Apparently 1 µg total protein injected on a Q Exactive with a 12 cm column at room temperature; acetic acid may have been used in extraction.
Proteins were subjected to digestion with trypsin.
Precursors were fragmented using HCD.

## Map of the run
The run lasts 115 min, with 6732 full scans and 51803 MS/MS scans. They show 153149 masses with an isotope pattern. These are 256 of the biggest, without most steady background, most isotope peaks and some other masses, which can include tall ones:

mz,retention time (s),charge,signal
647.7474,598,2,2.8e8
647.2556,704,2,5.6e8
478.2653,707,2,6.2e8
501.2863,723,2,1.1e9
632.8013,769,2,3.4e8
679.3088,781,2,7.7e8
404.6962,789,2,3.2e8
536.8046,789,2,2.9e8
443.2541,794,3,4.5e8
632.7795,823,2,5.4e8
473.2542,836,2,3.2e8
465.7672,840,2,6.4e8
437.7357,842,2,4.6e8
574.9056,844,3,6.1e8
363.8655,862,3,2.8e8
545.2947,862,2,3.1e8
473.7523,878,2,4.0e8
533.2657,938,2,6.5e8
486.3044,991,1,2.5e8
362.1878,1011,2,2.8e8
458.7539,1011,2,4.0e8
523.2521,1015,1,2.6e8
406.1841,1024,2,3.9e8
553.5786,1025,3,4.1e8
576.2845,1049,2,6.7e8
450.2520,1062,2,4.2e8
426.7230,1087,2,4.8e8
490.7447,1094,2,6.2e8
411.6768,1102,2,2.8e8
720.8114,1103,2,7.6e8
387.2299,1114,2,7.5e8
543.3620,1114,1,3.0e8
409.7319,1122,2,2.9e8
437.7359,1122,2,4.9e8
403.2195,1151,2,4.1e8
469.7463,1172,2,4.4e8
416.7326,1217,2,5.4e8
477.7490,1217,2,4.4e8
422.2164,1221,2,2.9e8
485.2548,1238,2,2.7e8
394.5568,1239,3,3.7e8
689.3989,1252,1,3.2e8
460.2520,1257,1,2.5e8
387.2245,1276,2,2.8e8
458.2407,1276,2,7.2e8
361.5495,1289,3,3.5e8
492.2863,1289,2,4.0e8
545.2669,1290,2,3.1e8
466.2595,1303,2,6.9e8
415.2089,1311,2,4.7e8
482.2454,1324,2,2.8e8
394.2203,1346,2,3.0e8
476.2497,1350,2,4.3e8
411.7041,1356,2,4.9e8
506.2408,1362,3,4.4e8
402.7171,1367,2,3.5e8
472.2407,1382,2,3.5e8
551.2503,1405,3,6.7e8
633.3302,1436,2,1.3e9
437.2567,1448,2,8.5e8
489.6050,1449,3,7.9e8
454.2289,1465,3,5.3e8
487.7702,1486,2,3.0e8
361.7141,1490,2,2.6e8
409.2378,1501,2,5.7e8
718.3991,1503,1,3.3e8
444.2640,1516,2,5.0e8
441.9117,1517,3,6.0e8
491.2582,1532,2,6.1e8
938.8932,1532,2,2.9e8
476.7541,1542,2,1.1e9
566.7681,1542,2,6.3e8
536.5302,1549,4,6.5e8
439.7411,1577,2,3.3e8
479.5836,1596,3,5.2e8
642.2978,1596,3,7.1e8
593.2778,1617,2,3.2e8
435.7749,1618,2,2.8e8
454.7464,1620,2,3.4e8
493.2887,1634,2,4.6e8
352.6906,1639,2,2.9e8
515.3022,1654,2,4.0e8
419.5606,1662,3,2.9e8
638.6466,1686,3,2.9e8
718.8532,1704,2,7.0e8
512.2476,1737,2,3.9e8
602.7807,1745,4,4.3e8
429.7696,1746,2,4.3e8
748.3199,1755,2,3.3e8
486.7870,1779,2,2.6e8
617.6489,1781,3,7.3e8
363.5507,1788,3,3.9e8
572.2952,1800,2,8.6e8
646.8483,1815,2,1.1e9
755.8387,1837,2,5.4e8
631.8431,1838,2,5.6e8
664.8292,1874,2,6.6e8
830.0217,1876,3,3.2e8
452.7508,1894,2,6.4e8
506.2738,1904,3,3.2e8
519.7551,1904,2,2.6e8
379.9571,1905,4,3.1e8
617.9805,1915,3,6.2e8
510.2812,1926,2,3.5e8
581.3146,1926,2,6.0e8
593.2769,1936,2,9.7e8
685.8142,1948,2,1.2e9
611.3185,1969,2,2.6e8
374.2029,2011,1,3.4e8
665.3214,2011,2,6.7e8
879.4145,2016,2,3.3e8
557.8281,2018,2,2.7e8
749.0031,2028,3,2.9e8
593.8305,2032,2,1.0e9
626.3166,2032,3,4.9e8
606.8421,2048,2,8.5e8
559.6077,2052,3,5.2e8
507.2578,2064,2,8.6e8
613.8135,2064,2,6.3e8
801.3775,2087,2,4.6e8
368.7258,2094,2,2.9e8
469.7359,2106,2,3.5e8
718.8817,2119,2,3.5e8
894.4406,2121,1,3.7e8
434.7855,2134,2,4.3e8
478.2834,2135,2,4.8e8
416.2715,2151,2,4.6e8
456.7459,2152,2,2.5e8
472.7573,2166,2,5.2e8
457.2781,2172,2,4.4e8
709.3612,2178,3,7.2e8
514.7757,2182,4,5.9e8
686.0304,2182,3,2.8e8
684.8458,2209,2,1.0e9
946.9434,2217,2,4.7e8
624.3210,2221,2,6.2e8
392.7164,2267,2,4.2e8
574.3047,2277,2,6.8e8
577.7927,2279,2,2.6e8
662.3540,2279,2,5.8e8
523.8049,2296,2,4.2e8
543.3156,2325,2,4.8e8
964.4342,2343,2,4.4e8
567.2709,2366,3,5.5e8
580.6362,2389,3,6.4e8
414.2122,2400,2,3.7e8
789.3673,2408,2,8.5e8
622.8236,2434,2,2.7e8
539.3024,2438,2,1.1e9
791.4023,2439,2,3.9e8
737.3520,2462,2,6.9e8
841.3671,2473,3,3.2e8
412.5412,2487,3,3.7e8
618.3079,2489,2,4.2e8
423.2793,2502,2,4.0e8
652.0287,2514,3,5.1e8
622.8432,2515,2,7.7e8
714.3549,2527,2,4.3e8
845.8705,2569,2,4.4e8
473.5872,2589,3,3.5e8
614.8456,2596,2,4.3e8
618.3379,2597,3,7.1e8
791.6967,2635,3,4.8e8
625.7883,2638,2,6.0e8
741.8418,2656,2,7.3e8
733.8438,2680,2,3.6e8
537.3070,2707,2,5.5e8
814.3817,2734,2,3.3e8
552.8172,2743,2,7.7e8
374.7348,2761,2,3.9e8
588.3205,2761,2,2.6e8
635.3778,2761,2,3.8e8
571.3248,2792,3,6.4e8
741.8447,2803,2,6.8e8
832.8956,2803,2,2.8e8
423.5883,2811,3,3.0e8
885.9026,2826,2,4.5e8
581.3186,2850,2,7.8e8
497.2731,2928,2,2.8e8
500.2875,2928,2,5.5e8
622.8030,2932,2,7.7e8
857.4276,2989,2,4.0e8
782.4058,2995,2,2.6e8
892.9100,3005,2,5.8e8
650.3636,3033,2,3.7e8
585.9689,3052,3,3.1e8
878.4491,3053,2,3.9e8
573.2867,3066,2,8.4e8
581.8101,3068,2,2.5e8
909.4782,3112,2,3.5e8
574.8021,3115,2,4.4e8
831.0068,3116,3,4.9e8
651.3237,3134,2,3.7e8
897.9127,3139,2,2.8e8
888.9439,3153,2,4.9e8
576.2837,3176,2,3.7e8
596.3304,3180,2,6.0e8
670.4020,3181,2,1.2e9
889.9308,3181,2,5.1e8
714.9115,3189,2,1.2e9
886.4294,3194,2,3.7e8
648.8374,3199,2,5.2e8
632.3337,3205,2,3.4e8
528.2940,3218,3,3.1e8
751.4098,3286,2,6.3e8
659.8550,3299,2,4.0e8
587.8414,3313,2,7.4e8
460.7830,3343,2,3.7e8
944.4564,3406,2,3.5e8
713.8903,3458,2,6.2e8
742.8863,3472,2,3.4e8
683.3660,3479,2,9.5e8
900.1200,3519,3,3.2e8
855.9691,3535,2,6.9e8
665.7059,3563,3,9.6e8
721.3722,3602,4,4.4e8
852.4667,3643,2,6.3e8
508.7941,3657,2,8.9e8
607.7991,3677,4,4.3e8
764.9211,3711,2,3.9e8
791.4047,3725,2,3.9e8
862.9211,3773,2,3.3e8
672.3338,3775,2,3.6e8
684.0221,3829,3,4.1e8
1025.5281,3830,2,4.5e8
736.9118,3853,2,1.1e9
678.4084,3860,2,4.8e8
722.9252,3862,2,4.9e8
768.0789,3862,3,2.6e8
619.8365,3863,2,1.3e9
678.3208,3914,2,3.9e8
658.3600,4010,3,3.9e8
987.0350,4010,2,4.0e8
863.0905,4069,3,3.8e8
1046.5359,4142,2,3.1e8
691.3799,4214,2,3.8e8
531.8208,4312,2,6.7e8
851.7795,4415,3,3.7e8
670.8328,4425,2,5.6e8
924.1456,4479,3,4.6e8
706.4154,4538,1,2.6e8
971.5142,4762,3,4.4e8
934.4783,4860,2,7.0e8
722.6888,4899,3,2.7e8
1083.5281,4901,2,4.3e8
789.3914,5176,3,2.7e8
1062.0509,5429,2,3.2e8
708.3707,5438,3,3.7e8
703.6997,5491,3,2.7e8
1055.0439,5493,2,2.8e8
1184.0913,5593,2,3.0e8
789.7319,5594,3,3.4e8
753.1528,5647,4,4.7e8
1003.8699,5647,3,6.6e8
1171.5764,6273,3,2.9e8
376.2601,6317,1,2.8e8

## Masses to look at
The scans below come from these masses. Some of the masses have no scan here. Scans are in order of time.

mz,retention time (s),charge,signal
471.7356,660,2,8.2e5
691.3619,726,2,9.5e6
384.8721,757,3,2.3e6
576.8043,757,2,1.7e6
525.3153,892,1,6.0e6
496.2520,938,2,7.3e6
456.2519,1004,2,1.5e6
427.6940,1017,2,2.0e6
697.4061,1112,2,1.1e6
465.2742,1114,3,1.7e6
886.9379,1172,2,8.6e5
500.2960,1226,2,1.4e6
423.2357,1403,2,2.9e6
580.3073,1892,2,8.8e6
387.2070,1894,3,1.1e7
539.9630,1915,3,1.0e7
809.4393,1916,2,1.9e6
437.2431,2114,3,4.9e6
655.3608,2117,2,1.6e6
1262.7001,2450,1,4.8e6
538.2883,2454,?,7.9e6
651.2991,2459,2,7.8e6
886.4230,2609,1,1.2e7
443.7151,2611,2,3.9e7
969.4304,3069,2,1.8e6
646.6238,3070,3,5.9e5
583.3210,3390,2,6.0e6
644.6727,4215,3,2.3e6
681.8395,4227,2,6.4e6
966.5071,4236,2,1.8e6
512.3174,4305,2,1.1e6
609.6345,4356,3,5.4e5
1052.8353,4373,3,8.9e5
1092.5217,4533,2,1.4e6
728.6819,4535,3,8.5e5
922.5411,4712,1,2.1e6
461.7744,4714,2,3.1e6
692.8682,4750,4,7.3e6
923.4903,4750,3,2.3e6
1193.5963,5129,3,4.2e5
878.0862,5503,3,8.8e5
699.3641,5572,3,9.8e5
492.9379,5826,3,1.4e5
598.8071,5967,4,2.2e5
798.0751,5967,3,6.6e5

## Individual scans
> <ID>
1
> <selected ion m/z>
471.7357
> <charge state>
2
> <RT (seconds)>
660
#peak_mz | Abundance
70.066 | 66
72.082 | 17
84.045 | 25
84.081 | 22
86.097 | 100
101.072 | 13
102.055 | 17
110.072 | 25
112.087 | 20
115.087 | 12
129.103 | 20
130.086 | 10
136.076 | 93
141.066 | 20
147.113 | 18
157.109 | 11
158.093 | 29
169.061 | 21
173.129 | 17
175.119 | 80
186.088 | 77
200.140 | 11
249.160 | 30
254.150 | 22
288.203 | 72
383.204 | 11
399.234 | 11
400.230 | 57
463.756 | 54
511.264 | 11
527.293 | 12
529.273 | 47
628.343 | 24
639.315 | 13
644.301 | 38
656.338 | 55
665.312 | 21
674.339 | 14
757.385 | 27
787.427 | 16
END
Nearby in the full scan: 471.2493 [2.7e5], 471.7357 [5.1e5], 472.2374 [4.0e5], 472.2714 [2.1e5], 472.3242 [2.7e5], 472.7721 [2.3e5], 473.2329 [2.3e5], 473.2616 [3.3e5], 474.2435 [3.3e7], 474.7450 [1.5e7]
Top candidate: ANLDEPQR 0.99
Assigned peaks: y1 = 175.119, y3 = 400.230, y4 = 529.273, y5 = 644.301, y6 = 757.385, b2 = 186.088, y1-H2O = 157.109, y3-NH3 = 383.204, y4-H2O = 511.264, b2-NH3 = 169.061, a2 = 158.093, P immonium = 70.066, E-H2O immonium = 84.045, L/I immonium = 86.097, Q immonium = 101.072, E immonium = 102.055, R-NH3 immonium = 112.087

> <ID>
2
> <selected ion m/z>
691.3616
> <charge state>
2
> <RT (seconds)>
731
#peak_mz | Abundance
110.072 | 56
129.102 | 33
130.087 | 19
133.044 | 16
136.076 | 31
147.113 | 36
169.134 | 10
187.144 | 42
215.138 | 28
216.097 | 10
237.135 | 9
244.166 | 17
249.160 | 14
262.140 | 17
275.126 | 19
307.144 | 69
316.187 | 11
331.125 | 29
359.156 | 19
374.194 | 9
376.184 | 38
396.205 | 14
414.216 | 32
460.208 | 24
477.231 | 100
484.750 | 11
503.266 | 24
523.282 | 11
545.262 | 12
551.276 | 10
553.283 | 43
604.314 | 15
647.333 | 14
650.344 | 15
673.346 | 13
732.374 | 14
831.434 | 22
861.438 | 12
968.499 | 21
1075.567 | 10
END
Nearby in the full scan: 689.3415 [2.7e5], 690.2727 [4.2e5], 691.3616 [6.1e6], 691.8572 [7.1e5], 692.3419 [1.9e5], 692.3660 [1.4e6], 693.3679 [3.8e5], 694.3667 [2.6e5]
Top candidate: YIHHVQTPVC[+57.0215]K 0.99
Assigned peaks: y1 = 147.113, y2 = 307.144, y4 = 503.266, y5 = 604.314, y6 = 732.374, y7 = 831.434, y8 = 968.499, y8^2 = 484.750, y9^2 = 553.283, b3 = 414.216, b4 = 551.276, b5 = 650.344, b9 = 1075.567, y1-H2O = 129.102, y1-NH3 = 130.087, b3-H2O = 396.205, b7-H2O = 861.438, a2 = 249.160, a4 = 523.282, HV internal = 237.135, HH internal = 275.126, HHV internal = 374.194, H immonium = 110.072, C(cam) immonium = 133.044, Y immonium = 136.076

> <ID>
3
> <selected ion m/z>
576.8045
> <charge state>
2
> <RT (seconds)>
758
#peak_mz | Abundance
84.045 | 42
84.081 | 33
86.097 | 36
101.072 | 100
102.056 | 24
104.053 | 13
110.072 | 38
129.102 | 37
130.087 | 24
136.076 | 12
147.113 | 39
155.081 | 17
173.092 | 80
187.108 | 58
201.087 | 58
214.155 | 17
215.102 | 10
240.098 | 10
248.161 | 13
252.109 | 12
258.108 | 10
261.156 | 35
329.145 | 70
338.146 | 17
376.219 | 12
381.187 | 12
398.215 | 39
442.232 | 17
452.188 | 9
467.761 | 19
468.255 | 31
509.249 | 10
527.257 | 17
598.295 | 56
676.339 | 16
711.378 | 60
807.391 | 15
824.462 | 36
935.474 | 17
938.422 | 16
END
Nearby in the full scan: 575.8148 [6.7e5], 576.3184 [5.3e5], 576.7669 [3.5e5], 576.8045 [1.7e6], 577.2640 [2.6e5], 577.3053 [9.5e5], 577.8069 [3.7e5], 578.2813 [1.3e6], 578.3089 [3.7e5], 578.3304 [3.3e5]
Top candidate: AEQLLAEHNK 0.99
Assigned peaks: y1 = 147.113, y2 = 261.156, y3 = 398.215, y4 = 527.257, y5 = 598.295, y6 = 711.378, y7 = 824.462, b2 = 201.087, b3 = 329.145, b4 = 442.232, y1-H2O = 129.102, y1-NH3 = 130.087, y3-NH3 = 381.187, y4-H2O = 509.249, y8-H2O^2 = 467.761, y8-NH3^2 = 468.255, a2 = 173.092, EQ-H2O internal = 240.098, HN internal = 252.109, EQ internal = 258.108, AEH internal = 338.146, AEHN internal = 452.188, E-H2O immonium = 84.045, K-NH3 immonium = 84.081, L/I immonium = 86.097, Q immonium = 101.072, E immonium = 102.056, H immonium = 110.072

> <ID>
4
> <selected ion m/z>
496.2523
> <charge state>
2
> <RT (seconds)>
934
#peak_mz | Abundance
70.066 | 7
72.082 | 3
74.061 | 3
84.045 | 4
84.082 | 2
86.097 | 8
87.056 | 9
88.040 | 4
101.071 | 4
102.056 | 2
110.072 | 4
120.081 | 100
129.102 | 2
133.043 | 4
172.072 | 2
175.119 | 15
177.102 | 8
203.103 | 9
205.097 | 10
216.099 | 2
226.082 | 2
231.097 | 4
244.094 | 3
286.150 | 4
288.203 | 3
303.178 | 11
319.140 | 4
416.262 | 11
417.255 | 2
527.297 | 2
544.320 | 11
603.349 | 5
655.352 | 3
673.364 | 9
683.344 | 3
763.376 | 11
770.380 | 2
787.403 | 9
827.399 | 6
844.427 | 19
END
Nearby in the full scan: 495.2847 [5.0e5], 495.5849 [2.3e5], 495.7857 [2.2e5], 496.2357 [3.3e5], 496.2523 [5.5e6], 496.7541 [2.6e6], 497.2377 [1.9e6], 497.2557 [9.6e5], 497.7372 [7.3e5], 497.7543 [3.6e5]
Top candidate: FGNEQIQR 0.99
Assigned peaks: y1 = 175.119, y2 = 303.178, y3 = 416.262, y4 = 544.320, y5 = 673.364, y6 = 787.403, y7 = 844.427, b2 = 205.097, b3 = 319.140, y2-NH3 = 286.150, y4-NH3 = 527.297, y5-H2O = 655.352, y6-NH3 = 770.380, y7-NH3 = 827.399, a2 = 177.102, GN internal = 172.072, NE-CO internal = 216.099, NE-H2O internal = 226.082, NE internal = 244.094, E-H2O immonium = 84.045, L/I immonium = 86.097, N immonium = 87.056, Q immonium = 101.071, E immonium = 102.056, F immonium = 120.081

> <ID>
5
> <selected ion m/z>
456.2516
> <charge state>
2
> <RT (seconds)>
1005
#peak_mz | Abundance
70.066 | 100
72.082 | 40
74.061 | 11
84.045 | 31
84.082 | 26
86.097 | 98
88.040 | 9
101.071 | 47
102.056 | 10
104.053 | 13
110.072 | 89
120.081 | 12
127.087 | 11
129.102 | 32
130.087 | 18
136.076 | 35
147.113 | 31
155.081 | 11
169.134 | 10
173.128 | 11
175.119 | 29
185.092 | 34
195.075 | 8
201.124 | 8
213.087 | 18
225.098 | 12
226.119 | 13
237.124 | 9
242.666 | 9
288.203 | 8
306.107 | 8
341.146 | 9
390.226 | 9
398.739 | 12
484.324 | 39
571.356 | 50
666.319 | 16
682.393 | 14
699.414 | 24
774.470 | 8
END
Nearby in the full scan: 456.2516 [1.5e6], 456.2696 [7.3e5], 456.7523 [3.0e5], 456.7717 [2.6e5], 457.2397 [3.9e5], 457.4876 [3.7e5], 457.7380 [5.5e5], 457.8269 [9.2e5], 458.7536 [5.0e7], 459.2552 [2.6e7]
Top candidate: DPQSPVIR 0.99
Assigned peaks: y1 = 175.119, y2 = 288.203, y4 = 484.324, y4^2 = 242.666, y5 = 571.356, y6 = 699.414, y7^2 = 398.739, b2 = 213.087, b3 = 341.146, y6-NH3 = 682.393, y7-NH3^2 = 390.226, b2-H2O = 195.075, a1 = 88.040, a2 = 185.092, PQ internal = 226.119, P immonium = 70.066, V immonium = 72.082, Q-NH3 immonium = 84.045, L/I immonium = 86.097, Q immonium = 101.071

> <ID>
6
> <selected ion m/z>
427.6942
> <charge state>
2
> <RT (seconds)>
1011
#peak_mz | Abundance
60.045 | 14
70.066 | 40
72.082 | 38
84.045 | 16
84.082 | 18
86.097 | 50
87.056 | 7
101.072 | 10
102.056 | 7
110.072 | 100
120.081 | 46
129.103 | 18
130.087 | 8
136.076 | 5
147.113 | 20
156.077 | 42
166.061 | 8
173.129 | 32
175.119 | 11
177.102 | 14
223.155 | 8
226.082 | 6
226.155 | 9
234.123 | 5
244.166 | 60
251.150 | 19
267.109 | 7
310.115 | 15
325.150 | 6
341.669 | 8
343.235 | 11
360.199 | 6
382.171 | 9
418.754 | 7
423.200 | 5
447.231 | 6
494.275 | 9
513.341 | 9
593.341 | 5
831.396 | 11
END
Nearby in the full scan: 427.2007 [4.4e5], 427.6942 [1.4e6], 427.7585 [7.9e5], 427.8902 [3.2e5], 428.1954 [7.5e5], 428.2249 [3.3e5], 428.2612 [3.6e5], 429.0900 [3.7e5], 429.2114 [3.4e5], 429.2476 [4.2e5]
Top candidate: DGHLFEH 0.40
Assigned peaks: y1 = 156.077, y5^2 = 341.669, b3 = 310.115, b4 = 423.200, y2-H2O = 267.109, E-H2O immonium = 84.045, L/I immonium = 86.097, E immonium = 102.056, H immonium = 110.072, F immonium = 120.081

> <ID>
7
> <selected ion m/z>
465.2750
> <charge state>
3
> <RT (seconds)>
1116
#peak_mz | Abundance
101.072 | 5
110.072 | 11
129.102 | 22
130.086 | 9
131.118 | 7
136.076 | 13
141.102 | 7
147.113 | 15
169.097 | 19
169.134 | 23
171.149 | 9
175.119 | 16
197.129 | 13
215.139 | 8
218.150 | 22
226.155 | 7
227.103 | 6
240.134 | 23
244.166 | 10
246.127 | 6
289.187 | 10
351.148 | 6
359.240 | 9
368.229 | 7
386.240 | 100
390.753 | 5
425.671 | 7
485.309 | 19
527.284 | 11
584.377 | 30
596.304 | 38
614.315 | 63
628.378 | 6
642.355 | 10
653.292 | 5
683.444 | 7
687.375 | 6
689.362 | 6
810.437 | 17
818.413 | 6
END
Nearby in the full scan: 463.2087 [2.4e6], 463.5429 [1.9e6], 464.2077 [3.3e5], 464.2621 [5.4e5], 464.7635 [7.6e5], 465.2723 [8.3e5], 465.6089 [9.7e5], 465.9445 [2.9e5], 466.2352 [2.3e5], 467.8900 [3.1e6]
Top candidate: KPETASPVVVPAAK 0.99
Assigned peaks: y1 = 147.113, y2 = 218.150, y3 = 289.187, y4 = 386.240, y5 = 485.309, y6 = 584.377, y7 = 683.444, y8^2 = 390.753, b2 = 226.155, b5 = 527.284, b6 = 614.315, b8 = 810.437, y1-H2O = 129.102, y1-NH3 = 130.086, y4-H2O = 368.229, b3-H2O^2 = 169.097, b6-H2O = 596.304, PV-CO internal = 169.134, PV internal = 197.129, PE internal = 227.103, PAA internal = 240.134

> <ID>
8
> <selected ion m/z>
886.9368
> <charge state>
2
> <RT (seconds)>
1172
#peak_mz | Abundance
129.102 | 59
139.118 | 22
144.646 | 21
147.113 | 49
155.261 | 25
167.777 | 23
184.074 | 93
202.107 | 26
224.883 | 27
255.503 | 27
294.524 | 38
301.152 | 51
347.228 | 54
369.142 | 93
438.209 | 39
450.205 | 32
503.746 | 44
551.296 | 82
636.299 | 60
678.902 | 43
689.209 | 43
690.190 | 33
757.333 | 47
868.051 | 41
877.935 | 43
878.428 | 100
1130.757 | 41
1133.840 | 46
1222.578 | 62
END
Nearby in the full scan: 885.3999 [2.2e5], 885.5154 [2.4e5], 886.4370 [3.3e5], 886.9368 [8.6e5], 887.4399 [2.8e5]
Top candidate: KGDIHSQQ[+0.9840]EIC[+57.0215]ESLK 0.40; else KGDIHSQQEIC[+57.0215]ESLK at M+1 0.25; else KGDIHSQ[+0.9840]QEIC[+57.0215]ESLK 0.20
Assigned peaks (top candidate): y1 = 147.113, y3 = 347.228, y5 = 636.299, y7 = 878.428, y10 = 1222.578, b3 = 301.152, b5 = 551.296, b13^2 = 757.333, y1-H2O = 129.102, p-H2O^2 = 877.935

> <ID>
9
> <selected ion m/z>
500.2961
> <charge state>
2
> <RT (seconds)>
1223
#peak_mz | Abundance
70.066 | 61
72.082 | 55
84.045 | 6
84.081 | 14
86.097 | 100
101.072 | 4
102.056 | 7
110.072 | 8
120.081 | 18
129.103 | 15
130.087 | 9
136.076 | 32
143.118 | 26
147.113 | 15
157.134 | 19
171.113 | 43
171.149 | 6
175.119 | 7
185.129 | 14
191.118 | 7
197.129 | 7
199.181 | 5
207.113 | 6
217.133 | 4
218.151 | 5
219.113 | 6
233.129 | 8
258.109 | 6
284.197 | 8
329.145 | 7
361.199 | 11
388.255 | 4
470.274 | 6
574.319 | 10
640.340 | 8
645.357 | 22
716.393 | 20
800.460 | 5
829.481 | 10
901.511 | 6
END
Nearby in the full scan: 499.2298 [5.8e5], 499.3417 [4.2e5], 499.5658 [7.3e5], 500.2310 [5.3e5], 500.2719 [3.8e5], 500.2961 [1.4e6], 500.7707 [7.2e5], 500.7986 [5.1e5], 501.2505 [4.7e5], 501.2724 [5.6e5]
Top candidate: VALAAGEAVAK 0.99
Assigned peaks: y1 = 147.113, y2 = 218.151, y4 = 388.255, y6 = 574.319, y7 = 645.357, y8 = 716.393, y9 = 829.481, b2 = 171.113, b3 = 284.197, y1-H2O = 129.103, y1-NH3 = 130.087, a2 = 143.118, AL-CO internal = 157.134, AL internal = 185.129, AGE internal = 258.109, AAGE internal = 329.145, V immonium = 72.082, E-H2O immonium = 84.045, K-NH3 immonium = 84.081, L/I immonium = 86.097, E immonium = 102.056

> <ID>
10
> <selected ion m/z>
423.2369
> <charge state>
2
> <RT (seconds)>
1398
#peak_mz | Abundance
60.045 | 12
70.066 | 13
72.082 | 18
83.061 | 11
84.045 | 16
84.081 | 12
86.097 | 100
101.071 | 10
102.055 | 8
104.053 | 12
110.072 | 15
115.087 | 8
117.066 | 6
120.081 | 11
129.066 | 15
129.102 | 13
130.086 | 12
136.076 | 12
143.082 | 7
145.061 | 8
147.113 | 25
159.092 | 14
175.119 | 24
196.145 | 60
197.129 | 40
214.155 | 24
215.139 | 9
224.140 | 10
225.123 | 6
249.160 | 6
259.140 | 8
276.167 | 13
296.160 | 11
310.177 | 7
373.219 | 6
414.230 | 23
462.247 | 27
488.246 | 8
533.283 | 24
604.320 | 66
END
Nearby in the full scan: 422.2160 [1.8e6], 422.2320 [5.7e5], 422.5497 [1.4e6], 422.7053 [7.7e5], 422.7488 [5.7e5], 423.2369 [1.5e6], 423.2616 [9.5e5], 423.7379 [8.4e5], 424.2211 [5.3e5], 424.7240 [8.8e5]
Top candidate: QIAAWTR 0.99
Assigned peaks: y1 = 175.119, y2 = 276.167, y3 = 462.247, y4 = 533.283, y5 = 604.320, y2-NH3 = 259.140, b2-H2O = 224.140, b2-NH3 = 225.123, b3-NH3 = 296.160, a1 = 101.071, a2 = 214.155, p-H2O^2 = 414.230, AA-CO internal = 115.087, AA internal = 143.082, Q-NH3 immonium = 84.045, L/I immonium = 86.097, W immonium = 159.092

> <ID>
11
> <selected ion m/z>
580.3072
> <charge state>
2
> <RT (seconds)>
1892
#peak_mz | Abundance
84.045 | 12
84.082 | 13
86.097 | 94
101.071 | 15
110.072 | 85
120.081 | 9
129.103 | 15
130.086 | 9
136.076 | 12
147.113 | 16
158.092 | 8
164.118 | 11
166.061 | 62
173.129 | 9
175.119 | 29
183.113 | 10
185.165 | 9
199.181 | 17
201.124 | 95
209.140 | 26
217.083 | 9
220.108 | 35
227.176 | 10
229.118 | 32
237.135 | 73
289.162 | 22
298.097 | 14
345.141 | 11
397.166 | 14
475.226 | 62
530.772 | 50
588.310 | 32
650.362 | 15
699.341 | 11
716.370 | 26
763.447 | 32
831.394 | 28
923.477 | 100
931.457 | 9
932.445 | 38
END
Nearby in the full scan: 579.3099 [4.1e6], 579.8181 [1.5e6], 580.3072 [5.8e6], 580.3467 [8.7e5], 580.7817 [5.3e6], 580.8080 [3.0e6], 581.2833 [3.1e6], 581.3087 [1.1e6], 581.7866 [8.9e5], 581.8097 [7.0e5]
Top candidate: VHC[+57.0215]LNTLFR 0.99
Assigned peaks: y1 = 175.119, y5 = 650.362, y6 = 763.447, y7 = 923.477, y8^2 = 530.772, b2 = 237.135, b3 = 397.166, y1-NH3 = 158.092, a2 = 209.140, HC[+57.0215] internal = 298.097, L/I immonium = 86.097, H immonium = 110.072, F immonium = 120.081
Likely co-fragmented peptide: DLTDQLGEGGR [z=2] - b2 = 229.118, y3 = 289.162, y5 = 475.226, y6 = 588.310, y7 = 716.370, y8 = 831.394, y9 = 932.445

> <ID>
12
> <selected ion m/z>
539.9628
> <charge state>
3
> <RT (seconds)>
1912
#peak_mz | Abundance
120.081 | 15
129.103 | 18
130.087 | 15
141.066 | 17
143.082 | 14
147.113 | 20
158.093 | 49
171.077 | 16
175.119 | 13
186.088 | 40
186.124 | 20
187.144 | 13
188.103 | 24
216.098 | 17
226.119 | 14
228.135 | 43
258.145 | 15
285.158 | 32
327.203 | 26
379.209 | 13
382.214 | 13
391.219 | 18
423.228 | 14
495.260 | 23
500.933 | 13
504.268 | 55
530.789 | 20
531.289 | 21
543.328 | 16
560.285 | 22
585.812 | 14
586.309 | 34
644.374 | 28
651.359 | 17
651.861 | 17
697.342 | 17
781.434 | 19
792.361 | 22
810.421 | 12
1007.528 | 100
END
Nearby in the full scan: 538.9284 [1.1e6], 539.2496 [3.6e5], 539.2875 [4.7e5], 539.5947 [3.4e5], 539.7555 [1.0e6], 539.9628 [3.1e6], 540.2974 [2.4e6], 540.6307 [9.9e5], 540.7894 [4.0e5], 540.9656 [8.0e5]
Top candidate: NAVINVPEHTGTPLR 0.99
Assigned peaks: y1 = 175.119, y5 = 543.328, y6 = 644.374, y7 = 781.434, y7^2 = 391.219, y9 = 1007.528, y9^2 = 504.268, b2 = 186.088, b3 = 285.158, y7-H2O^2 = 382.214, b5-NH3 = 495.260, a2 = 158.093, IN internal = 228.135, VIN internal = 327.203

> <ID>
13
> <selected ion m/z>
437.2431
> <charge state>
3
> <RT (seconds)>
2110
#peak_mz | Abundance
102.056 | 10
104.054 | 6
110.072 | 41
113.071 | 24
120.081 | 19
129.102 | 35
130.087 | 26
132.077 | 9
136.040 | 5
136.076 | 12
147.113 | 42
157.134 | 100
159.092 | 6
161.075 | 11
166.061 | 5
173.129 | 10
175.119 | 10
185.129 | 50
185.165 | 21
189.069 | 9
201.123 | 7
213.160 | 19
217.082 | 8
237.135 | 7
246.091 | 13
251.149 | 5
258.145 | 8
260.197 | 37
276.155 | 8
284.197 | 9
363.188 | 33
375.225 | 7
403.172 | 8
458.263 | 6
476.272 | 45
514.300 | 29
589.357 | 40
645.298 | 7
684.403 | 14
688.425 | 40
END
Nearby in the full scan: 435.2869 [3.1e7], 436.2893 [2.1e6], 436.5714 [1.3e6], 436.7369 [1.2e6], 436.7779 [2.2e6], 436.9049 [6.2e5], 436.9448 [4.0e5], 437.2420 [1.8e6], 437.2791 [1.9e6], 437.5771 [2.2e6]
Top candidate: NQVHIEITDLK 0.99
Assigned peaks: y1 = 147.113, y2 = 260.197, y3 = 375.225, y4 = 476.272, y5 = 589.357, y1-H2O = 129.102, y1-NH3 = 130.087, y4-H2O = 458.263, E immonium = 102.056, H immonium = 110.072

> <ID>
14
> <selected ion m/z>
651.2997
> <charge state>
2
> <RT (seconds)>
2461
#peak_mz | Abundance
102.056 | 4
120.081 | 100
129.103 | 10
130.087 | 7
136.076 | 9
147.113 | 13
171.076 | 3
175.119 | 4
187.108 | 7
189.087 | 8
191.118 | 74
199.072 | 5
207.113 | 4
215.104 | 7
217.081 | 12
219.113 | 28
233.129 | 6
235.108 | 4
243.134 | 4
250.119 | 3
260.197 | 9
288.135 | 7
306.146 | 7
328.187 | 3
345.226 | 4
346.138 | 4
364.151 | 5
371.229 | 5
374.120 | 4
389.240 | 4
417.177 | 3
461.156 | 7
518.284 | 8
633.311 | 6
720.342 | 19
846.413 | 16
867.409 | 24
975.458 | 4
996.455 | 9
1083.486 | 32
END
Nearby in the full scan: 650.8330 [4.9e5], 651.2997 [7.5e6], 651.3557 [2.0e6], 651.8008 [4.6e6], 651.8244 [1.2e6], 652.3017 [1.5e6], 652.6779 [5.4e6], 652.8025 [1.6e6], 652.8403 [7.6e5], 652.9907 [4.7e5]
Top candidate: AFSEFSDEELK 0.99
Assigned peaks: y1 = 147.113, y2 = 260.197, y3 = 389.240, y4 = 518.284, y5 = 633.311, y6 = 720.342, y7 = 867.409, y8 = 996.455, y9 = 1083.486, b2 = 219.113, b3 = 306.146, y1-H2O = 129.103, y1-NH3 = 130.087, y3-H2O = 371.229, b3-H2O = 288.135, b4-H2O = 417.177, a2 = 191.118, SE-CO internal = 189.087, SE-H2O internal = 199.072, FS-CO internal = 207.113, SE internal = 217.081, FS internal = 235.108, EL internal = 243.134, FSE-H2O internal = 346.138, FSE internal = 364.151, DEE internal = 374.120, SDEE internal = 461.156, E immonium = 102.056, F immonium = 120.081
Likely co-fragmented peptide: DVIEPMASDGLR [z=2] - y1 = 175.119, b2 = 215.104, b3 = 328.187, y3 = 345.226, y8 = 846.413, y9 = 975.458

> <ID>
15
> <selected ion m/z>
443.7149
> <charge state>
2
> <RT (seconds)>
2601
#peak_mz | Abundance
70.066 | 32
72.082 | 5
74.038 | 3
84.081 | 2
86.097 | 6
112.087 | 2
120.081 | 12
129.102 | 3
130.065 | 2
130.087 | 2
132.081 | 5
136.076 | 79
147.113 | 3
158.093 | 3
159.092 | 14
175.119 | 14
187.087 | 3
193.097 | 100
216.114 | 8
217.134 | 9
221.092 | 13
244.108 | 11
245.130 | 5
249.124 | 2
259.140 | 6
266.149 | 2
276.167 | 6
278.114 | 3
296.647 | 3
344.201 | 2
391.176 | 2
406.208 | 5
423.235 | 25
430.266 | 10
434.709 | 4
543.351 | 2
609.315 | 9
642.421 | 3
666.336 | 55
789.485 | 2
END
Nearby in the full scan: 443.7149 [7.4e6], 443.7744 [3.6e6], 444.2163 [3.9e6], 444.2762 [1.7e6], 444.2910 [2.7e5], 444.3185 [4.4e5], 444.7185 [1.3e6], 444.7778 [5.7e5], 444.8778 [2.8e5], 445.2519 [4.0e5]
Top candidate: GYGWFTR 0.99
Assigned peaks: y1 = 175.119, y2 = 276.167, y3 = 423.235, y4 = 609.315, y5 = 666.336, b2 = 221.092, b3 = 278.114, y1-NH3 = 158.093, y2-NH3 = 259.140, y3-NH3 = 406.208, y4-NH3^2 = 296.647, a2 = 193.097, p-H2O^2 = 434.709, GW-CO internal = 216.114, GW internal = 244.108, FT internal = 249.124, GWF internal = 391.176, R-NH3 immonium = 112.087, F immonium = 120.081, Y immonium = 136.076, W immonium = 159.092

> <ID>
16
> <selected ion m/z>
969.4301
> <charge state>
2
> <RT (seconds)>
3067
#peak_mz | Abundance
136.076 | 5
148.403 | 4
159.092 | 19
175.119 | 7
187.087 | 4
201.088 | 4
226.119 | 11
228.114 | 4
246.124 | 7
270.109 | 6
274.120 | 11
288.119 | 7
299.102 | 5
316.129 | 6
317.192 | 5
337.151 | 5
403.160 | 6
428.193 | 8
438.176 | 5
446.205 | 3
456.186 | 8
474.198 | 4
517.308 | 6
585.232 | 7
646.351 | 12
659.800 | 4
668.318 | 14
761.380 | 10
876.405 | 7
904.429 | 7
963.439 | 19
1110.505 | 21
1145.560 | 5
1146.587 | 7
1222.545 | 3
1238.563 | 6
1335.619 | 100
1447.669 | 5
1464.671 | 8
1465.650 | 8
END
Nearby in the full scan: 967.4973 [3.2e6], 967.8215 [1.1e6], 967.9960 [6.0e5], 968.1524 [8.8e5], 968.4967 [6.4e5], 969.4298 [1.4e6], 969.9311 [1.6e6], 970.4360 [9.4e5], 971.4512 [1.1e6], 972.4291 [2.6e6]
Top candidate: EASWEPQFSDDESLAAR 0.99
Assigned peaks: y1 = 175.119, y3 = 317.192, y5 = 517.308, y6 = 646.351, y7 = 761.380, y8 = 876.405, y9 = 963.439, y10 = 1110.505, y11 = 1238.563, y12 = 1335.619, y12^2 = 668.318, y13 = 1464.671, b2 = 201.088, b3 = 288.119, b4 = 474.198, y12-NH3^2 = 659.800, b3-H2O = 270.109, b4-H2O = 456.186, b5-H2O = 585.232, a4 = 446.205, PQ internal = 226.119, SW-CO internal = 246.124, SW internal = 274.120, WE internal = 316.129, SWE internal = 403.160, W immonium = 159.092

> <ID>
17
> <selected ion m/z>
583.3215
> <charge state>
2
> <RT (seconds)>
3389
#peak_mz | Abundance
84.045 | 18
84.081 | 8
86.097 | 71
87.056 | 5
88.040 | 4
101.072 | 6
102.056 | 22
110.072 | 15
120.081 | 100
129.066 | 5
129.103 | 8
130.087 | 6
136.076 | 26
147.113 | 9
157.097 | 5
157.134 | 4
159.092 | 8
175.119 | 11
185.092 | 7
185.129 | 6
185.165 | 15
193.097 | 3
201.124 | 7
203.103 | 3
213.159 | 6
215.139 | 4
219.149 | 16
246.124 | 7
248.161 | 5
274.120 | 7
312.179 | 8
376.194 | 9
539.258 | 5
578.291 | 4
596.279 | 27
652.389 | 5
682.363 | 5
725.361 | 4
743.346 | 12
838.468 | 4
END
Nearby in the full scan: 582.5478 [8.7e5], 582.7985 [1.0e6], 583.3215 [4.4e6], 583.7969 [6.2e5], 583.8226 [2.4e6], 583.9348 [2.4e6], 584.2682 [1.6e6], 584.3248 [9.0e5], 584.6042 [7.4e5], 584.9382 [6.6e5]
Top candidate: IAEGLALADHR 0.45
Assigned peaks: y1 = 175.119, y2 = 312.179, y6 = 682.363, b2 = 185.129, a2 = 157.134, E-H2O immonium = 84.045, L/I immonium = 86.097, D immonium = 88.040, E immonium = 102.056, H immonium = 110.072

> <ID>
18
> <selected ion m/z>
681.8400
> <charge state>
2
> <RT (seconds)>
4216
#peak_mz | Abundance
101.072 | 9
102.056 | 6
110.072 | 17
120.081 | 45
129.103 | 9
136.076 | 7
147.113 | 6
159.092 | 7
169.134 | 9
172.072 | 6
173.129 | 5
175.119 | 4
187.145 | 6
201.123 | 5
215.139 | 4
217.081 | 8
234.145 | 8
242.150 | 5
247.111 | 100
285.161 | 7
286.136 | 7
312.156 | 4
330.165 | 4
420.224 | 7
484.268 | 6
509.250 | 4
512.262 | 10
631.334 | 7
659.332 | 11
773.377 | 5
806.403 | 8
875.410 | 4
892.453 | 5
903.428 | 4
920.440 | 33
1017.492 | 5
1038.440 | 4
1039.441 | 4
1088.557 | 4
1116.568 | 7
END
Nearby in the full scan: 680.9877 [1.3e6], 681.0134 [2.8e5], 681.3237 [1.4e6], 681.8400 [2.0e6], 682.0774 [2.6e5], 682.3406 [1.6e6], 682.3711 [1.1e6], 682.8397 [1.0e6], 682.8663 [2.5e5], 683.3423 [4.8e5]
Top candidate: FGGLHFFNPVPM 0.99
Assigned peaks: y2 = 247.111, b5 = 512.262, b6 = 659.332, b6^2 = 330.165, b7 = 806.403, b8 = 920.440, b9 = 1017.492, b9^2 = 509.250, b10 = 1116.568, b8-NH3 = 903.428, a5 = 484.268, a6 = 631.334, a8 = 892.453, H immonium = 110.072, F immonium = 120.081

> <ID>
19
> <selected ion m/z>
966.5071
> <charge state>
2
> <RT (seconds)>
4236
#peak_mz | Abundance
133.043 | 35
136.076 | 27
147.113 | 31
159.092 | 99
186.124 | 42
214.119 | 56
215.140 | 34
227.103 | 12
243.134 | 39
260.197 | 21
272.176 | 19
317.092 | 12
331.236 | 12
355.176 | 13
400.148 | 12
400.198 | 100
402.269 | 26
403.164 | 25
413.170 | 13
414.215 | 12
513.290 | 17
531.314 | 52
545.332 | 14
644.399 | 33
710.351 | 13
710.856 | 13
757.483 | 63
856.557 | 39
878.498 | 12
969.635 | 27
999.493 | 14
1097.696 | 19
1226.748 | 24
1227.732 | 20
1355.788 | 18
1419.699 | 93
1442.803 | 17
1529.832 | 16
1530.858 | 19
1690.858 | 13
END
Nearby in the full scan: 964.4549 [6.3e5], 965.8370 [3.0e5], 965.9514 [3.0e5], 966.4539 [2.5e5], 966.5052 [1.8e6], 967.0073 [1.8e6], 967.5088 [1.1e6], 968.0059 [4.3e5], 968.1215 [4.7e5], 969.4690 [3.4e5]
Top candidate: LEC[+57.0215]SSEEQLVLIEAALK 0.99
Assigned peaks: y1 = 147.113, y2 = 260.197, y3 = 331.236, y4 = 402.269, y5 = 531.314, y6 = 644.399, y7 = 757.483, y8 = 856.557, y9 = 969.635, y10 = 1097.696, y11 = 1226.748, y12 = 1355.788, y13 = 1442.803, y14 = 1529.832, b2 = 243.134, b3 = 403.164, a2 = 215.140, C(cam) immonium = 133.043

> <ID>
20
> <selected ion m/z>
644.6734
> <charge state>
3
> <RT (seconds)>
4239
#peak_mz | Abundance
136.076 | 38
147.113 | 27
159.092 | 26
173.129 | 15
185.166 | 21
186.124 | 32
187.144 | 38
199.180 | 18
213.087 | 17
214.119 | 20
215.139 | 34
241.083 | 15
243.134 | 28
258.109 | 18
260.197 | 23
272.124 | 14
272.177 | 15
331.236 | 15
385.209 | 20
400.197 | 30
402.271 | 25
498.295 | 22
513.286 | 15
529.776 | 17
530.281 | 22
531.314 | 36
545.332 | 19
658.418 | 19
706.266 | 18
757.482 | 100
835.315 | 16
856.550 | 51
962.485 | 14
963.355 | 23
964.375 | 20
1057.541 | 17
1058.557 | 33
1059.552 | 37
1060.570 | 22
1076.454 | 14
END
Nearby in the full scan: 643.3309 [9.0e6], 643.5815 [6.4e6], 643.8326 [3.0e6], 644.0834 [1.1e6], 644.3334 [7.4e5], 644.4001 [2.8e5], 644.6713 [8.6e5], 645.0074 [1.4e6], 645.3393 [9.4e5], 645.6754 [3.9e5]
The same neutral mass as scan 19, in a different charge state and at about the same time. Recurring here: scan 19's b2, y1, y2, y3, y4, y5, y7 and y8.
Top candidate: LEC[+57.0215]SSEEQLVLIEAALK 0.99
Assigned peaks: y1 = 147.113, y2 = 260.197, y3 = 331.236, y4 = 402.271, y5 = 531.314, y7 = 757.482, y8 = 856.550, b2 = 243.134, b6 = 706.266, b7 = 835.315, b9 = 1076.454, a2 = 215.139, EQ internal = 258.109, EAA internal = 272.124, IEAA internal = 385.209

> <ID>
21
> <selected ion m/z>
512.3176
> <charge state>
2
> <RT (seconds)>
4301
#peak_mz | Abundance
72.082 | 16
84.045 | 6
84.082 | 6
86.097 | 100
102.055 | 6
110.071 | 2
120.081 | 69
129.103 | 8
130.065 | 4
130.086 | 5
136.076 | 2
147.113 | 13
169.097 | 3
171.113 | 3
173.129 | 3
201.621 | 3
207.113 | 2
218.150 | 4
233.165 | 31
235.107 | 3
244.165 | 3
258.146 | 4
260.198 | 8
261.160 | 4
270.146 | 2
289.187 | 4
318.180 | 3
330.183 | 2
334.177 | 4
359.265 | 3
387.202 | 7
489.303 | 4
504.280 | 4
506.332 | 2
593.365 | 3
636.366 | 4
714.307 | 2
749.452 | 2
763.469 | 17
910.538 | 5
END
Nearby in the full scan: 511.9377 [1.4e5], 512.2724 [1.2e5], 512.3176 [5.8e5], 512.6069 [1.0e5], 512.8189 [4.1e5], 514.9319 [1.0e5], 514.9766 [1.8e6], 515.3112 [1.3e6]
Top candidate: LFGLSFVIK 0.99
Assigned peaks: y1 = 147.113, y2 = 260.198, y3 = 359.265, y4 = 506.332, y5 = 593.365, y7 = 763.469, y8 = 910.538, b2 = 261.160, b3 = 318.180, y1-H2O = 129.103, y1-NH3 = 130.086, y4-NH3 = 489.303, a2 = 233.165, GL internal = 171.113, SF-CO internal = 207.113, SF internal = 235.107, GLS internal = 258.146, SFV internal = 334.177, V immonium = 72.082, K-NH3 immonium = 84.082, L/I immonium = 86.097, F immonium = 120.081

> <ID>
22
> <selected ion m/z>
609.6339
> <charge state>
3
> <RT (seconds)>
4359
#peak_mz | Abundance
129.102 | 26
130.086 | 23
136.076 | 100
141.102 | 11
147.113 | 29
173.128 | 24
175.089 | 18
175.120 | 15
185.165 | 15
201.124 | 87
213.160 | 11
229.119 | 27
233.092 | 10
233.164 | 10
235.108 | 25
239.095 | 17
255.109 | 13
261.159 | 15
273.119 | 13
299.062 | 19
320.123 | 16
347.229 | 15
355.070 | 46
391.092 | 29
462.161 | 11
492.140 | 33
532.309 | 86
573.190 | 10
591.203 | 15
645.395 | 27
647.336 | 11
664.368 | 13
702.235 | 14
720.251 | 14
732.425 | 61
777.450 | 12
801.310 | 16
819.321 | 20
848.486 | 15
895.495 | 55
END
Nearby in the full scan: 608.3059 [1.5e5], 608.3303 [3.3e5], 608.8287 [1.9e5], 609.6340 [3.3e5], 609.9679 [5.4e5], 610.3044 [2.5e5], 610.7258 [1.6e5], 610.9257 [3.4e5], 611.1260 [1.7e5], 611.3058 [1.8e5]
Top candidate: DLTC[+57.0215]DDVIYSLGQSLK 0.99
Assigned peaks: y1 = 147.113, y3 = 347.229, y5 = 532.309, y6 = 645.395, y7 = 732.425, y8 = 895.495, b2 = 229.119, b6 = 720.251, b7 = 819.321, y1-H2O = 129.102, y1-NH3 = 130.086, b6-H2O = 702.235, b7-H2O = 801.310, a2 = 201.124, VI-CO internal = 185.165, VI internal = 213.160, GQS-H2O internal = 255.109, GQS internal = 273.119, C[+57.0215]DD internal = 391.092, TC[+57.0215]DD internal = 492.140, Y immonium = 136.076

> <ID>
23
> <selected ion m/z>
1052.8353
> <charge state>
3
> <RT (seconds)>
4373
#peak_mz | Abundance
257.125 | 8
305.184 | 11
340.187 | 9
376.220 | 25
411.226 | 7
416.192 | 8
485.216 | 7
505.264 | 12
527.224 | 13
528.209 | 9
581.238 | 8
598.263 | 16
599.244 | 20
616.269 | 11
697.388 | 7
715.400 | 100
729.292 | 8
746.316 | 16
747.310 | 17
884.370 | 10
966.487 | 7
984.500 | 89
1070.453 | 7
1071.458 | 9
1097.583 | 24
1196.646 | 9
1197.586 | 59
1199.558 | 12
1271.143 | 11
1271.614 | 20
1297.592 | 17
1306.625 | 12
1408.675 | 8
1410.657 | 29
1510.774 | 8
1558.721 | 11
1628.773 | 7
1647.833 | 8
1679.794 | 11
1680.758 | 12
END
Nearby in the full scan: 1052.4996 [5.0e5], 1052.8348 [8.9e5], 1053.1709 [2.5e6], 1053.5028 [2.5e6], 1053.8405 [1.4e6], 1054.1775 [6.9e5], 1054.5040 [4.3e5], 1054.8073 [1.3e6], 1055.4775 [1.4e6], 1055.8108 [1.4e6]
Top candidate: SNTGGQAFPQC[+57.0215]VFDHWQVLPGDPLEAGTK 0.90
Assigned peaks: y3 = 305.184, y4 = 376.220, y5 = 505.264, y7 = 715.400, y10 = 984.500, y11 = 1097.583, y12 = 1196.646, y14 = 1510.774, y15 = 1647.833, y21^2 = 1197.586, y23^2 = 1306.625, b7 = 616.269, y7-H2O = 697.388, y10-H2O = 966.487, b6-H2O = 527.224, b6-NH3 = 528.209, b7-H2O = 598.263, b7-NH3 = 599.244, b8-NH3 = 746.316, GQA internal = 257.125, PLE internal = 340.187, PLEA internal = 411.226, PQC[+57.0215]V internal = 485.216, PQC[+57.0215]VFD internal = 747.310

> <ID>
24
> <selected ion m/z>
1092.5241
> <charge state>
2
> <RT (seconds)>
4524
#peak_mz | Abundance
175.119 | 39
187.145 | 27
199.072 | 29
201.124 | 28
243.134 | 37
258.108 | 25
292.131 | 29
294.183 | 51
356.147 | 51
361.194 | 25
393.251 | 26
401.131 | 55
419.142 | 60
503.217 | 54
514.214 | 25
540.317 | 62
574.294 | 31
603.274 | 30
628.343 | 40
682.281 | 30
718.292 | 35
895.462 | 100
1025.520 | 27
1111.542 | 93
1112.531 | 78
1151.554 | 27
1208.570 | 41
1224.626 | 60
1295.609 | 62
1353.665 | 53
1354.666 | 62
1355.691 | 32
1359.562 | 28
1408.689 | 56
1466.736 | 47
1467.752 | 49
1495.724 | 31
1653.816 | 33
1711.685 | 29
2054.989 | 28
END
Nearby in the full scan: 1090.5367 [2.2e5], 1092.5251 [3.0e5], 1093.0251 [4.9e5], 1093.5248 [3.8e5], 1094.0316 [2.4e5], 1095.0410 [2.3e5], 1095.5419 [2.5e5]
Top candidate: DSSEIDALEISEPEEFVFK 0.90
Assigned peaks: y2 = 294.183, y3 = 393.251, y4 = 540.317, y7 = 895.462, y9 = 1111.542, y10 = 1224.626, y11 = 1353.665, y12 = 1466.736, b4 = 419.142, b7 = 718.292, b4-H2O = 401.131, b5-H2O = 514.214, EPE internal = 356.147, PEEF internal = 503.217, y11 13C = 1354.666

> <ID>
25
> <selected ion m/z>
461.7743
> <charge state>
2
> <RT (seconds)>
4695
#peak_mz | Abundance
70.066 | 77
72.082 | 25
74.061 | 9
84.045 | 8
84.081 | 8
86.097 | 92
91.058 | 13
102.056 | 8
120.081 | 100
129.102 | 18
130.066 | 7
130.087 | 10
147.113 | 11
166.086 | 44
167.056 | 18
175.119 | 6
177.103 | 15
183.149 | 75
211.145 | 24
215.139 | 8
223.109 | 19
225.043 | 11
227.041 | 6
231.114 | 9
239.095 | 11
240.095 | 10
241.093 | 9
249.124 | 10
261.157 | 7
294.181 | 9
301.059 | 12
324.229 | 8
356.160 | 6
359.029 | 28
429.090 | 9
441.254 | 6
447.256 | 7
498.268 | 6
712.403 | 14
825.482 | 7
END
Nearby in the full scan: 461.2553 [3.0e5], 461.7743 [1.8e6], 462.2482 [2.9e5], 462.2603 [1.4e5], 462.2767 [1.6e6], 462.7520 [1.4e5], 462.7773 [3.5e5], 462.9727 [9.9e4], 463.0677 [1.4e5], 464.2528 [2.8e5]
Top candidate: PILTGFFK 0.99
Assigned peaks: y1 = 147.113, y2 = 294.181, y3 = 441.254, y4 = 498.268, y6 = 712.403, y7 = 825.482, b2 = 211.145, b3 = 324.229, y1-H2O = 129.102, y1-NH3 = 130.087, a2 = 183.149, LT internal = 215.139, P immonium = 70.066, T immonium = 74.061, K-NH3 immonium = 84.081, L/I immonium = 86.097, F immonium = 120.081

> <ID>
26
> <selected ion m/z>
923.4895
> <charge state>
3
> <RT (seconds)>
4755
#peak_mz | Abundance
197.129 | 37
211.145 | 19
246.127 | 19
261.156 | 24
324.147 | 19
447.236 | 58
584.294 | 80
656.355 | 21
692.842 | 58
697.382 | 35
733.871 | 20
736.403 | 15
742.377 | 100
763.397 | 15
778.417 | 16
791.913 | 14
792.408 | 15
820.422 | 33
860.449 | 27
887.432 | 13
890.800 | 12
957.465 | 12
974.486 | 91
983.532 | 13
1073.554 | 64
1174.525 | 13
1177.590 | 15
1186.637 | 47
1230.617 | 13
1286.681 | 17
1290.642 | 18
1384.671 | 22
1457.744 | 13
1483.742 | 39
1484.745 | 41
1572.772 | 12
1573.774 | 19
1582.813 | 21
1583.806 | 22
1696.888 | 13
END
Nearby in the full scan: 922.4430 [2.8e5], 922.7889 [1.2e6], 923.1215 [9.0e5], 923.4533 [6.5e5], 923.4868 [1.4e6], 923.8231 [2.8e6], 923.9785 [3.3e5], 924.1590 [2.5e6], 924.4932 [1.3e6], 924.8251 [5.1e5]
Top candidate: VPLSSITHFTIDGDVLVNYIHWGGK 0.99
Assigned peaks: y3 = 261.156, y4 = 447.236, y5 = 584.294, y6 = 697.382, y7 = 860.449, y8 = 974.486, y9 = 1073.554, y10 = 1186.637, y13 = 1457.744, y14 = 1572.772, y22^3 = 820.422, b2 = 197.129, b12^2 = 656.355, b14 = 1483.742, b14^2 = 742.377, b15 = 1582.813, b15^2 = 791.913, y8-NH3 = 957.465, PL internal = 211.145, HW internal = 324.147, b15^2 13C = 792.408, b14 13C = 1484.745, y14 13C = 1573.774, b15 13C = 1583.806

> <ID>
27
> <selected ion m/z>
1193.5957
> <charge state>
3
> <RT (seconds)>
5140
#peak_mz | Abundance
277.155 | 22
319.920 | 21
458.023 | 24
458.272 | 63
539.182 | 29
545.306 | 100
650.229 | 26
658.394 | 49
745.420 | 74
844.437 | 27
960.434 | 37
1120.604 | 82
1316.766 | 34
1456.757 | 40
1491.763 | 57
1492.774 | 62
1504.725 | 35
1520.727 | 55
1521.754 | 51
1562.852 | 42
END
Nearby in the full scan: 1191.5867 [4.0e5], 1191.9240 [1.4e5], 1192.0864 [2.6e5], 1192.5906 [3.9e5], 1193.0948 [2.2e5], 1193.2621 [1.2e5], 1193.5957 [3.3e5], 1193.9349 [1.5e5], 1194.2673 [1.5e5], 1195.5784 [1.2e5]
Top candidate: ENIGLFNGDPNNITLMGQSAGGASVDFLSISPVSR at M+1 0.55
Assigned peaks: y4 = 458.272, y5 = 545.306, y6 = 658.394, y7 = 745.420, y10 = 1120.604, y15 = 1491.763, b9 = 960.434, y15 13C = 1492.774

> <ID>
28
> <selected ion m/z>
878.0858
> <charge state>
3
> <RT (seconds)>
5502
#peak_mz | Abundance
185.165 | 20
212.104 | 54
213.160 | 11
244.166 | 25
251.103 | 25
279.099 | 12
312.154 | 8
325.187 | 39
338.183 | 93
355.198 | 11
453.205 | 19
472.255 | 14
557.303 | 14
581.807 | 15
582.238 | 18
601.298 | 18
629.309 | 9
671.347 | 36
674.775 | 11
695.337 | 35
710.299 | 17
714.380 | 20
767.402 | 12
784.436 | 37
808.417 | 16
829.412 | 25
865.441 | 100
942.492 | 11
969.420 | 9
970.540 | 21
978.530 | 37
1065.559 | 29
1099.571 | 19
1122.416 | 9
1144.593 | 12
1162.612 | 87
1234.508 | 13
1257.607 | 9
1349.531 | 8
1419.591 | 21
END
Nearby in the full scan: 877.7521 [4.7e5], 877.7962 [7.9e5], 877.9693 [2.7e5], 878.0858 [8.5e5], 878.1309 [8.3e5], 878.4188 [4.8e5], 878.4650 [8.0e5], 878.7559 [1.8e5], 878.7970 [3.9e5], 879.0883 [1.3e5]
Top candidate: DYTADEMHSALNALESVLNGQQPK at M+1 0.90
Assigned peaks: y2 = 244.166, y5 = 557.303, y6 = 671.347, y7 = 784.436, y9 = 970.540, y10 = 1099.571, b2 = 279.099, b11 = 1234.508, b12^2 = 674.775, b13 = 1419.591, b13^2 = 710.299, y3-NH3 = 355.198, y7-NH3 = 767.402, a2 = 251.103

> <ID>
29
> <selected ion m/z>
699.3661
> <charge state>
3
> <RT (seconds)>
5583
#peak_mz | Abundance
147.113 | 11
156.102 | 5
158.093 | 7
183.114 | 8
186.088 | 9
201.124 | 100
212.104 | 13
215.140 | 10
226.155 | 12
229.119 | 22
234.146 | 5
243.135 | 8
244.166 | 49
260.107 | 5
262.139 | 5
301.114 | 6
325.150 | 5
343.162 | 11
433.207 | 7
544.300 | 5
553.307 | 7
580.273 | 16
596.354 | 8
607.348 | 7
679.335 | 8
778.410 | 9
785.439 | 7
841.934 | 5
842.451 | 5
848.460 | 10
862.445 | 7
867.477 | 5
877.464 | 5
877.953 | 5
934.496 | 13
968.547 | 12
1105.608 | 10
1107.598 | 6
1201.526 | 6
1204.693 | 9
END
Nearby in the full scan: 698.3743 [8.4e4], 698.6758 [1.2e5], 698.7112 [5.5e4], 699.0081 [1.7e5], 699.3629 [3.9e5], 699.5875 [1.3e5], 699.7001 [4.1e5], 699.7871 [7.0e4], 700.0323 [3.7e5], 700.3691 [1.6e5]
Top candidate: DLNADYTVVHTIFSYLPK 0.99
Assigned peaks: y1 = 147.113, y2 = 244.166, y5 = 607.348, y8 = 968.547, y9 = 1105.608, y9^2 = 553.307, y15^2 = 877.464, b2 = 229.119, b3 = 343.162, y2-H2O = 226.155, y9-H2O^2 = 544.300, b3-H2O = 325.150, a2 = 201.124, NA-CO internal = 158.093, NA internal = 186.088, TI internal = 215.140, NAD internal = 301.114

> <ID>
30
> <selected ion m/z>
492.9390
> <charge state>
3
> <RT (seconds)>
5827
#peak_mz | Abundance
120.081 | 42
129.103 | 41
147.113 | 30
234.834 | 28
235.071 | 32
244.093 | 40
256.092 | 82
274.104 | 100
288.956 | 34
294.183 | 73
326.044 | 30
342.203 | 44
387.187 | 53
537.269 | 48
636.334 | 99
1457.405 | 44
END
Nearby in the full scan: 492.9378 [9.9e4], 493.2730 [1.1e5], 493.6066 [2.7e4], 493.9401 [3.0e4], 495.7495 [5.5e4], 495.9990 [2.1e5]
Top candidate: DSAIIDLIVDQFK 0.99
Assigned peaks: y1 = 147.113, y2 = 294.183, y4 = 537.269, y5 = 636.334, b3 = 274.104, b4 = 387.187, y1-H2O = 129.103, b3-H2O = 256.092, DQ internal = 244.093, IID internal = 342.203, F immonium = 120.081

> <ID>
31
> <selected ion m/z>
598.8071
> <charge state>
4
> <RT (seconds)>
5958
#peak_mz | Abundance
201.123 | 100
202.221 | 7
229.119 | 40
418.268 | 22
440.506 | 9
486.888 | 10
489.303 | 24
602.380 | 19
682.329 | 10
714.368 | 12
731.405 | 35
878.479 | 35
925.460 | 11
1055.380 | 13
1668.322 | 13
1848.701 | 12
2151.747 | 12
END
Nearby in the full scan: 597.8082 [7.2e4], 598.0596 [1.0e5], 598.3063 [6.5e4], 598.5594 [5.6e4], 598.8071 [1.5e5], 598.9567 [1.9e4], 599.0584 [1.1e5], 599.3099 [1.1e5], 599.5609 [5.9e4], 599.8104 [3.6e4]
Top candidate: DLLATMHQIENTFFNQASAIK 0.90
Assigned peaks: y4 = 418.268, y5 = 489.303, y7 = 731.405, y8 = 878.479, b2 = 229.119, a2 = 201.123

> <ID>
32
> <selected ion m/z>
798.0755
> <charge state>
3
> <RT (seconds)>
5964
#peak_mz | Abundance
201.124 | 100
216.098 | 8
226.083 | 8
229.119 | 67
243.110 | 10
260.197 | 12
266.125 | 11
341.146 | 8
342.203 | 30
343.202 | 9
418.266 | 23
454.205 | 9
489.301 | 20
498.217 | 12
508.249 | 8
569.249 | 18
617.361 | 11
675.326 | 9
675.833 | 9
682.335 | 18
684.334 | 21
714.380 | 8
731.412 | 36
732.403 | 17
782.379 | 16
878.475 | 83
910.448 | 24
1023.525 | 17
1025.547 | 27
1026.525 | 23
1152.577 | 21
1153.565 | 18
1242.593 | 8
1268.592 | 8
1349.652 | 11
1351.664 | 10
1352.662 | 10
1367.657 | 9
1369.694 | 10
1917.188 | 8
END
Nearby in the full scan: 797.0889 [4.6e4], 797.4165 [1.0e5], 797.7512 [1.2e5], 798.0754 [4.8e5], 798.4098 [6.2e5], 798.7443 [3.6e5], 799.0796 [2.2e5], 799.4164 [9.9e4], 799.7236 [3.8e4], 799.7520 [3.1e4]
The same neutral mass as scan 31, in a different charge state and at about the same time. The peaks in common include scan 31's b2, y4, y5, y7 and y8.
Top candidate: DLLATMHQIENTFFNQASAIK 0.99
Assigned peaks: y2 = 260.197, y4 = 418.266, y5 = 489.301, y6 = 617.361, y7 = 731.412, y8 = 878.475, y9 = 1025.547, y12 = 1369.694, b2 = 229.119, b3 = 342.203, b7 = 782.379, b8 = 910.448, b9 = 1023.525, b10 = 1152.577, b12 = 1367.657, b12^2 = 684.334, y7-NH3 = 714.380, y12-H2O = 1351.664, y12-NH3 = 1352.662, b12-H2O = 1349.652, b12-H2O^2 = 675.326, b12-NH3^2 = 675.833, a2 = 201.124, NT internal = 216.098, NQ internal = 243.110, HQ internal = 266.125, TMHQ internal = 498.217, HQIE internal = 508.249

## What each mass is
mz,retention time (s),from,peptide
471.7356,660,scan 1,ANLDEPQR
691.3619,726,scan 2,YIHHVQTPVC[+57.0215]K
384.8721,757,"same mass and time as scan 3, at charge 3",AEQLLAEHNK
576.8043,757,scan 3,AEQLLAEHNK
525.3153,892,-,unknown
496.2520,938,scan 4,FGNEQIQR
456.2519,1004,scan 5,DPQSPVIR
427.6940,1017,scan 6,DGHLFEH (only a guess)
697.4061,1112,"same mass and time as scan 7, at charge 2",KPETASPVVVPAAK
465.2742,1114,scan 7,KPETASPVVVPAAK
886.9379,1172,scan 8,KGDIHSQQ[+0.9840]EIC[+57.0215]ESLK (uncertain)
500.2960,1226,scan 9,VALAAGEAVAK
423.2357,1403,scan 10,QIAAWTR
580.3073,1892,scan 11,VHC[+57.0215]LNTLFR
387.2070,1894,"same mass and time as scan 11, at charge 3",VHC[+57.0215]LNTLFR
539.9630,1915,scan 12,NAVINVPEHTGTPLR
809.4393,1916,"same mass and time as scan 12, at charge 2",NAVINVPEHTGTPLR
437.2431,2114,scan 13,NQVHIEITDLK
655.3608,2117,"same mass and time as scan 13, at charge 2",NQVHIEITDLK
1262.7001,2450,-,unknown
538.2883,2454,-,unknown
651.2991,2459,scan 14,AFSEFSDEELK
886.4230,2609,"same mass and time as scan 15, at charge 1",GYGWFTR
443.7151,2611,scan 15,GYGWFTR
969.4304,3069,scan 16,EASWEPQFSDDESLAAR
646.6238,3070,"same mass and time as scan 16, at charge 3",EASWEPQFSDDESLAAR
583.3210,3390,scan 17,IAEGLALADHR (only a guess)
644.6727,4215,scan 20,LEC[+57.0215]SSEEQLVLIEAALK
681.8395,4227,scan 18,FGGLHFFNPVPM
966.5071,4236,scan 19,LEC[+57.0215]SSEEQLVLIEAALK
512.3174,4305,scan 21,LFGLSFVIK
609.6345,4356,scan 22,DLTC[+57.0215]DDVIYSLGQSLK
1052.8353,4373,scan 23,SNTGGQAFPQC[+57.0215]VFDHWQVLPGDPLEAGTK
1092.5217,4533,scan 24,DSSEIDALEISEPEEFVFK
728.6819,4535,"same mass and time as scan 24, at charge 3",DSSEIDALEISEPEEFVFK
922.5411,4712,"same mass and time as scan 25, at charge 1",PILTGFFK
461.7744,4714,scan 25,PILTGFFK
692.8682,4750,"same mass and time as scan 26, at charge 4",VPLSSITHFTIDGDVLVNYIHWGGK
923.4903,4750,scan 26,VPLSSITHFTIDGDVLVNYIHWGGK
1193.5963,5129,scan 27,ENIGLFNGDPNNITLMGQSAGGASVDFLSISPVSR at M+1 (uncertain)
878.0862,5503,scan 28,DYTADEMHSALNALESVLNGQQPK at M+1
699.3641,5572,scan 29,DLNADYTVVHTIFSYLPK
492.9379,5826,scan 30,DSAIIDLIVDQFK
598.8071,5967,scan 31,DLLATMHQIENTFFNQASAIK
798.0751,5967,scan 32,DLLATMHQIENTFFNQASAIK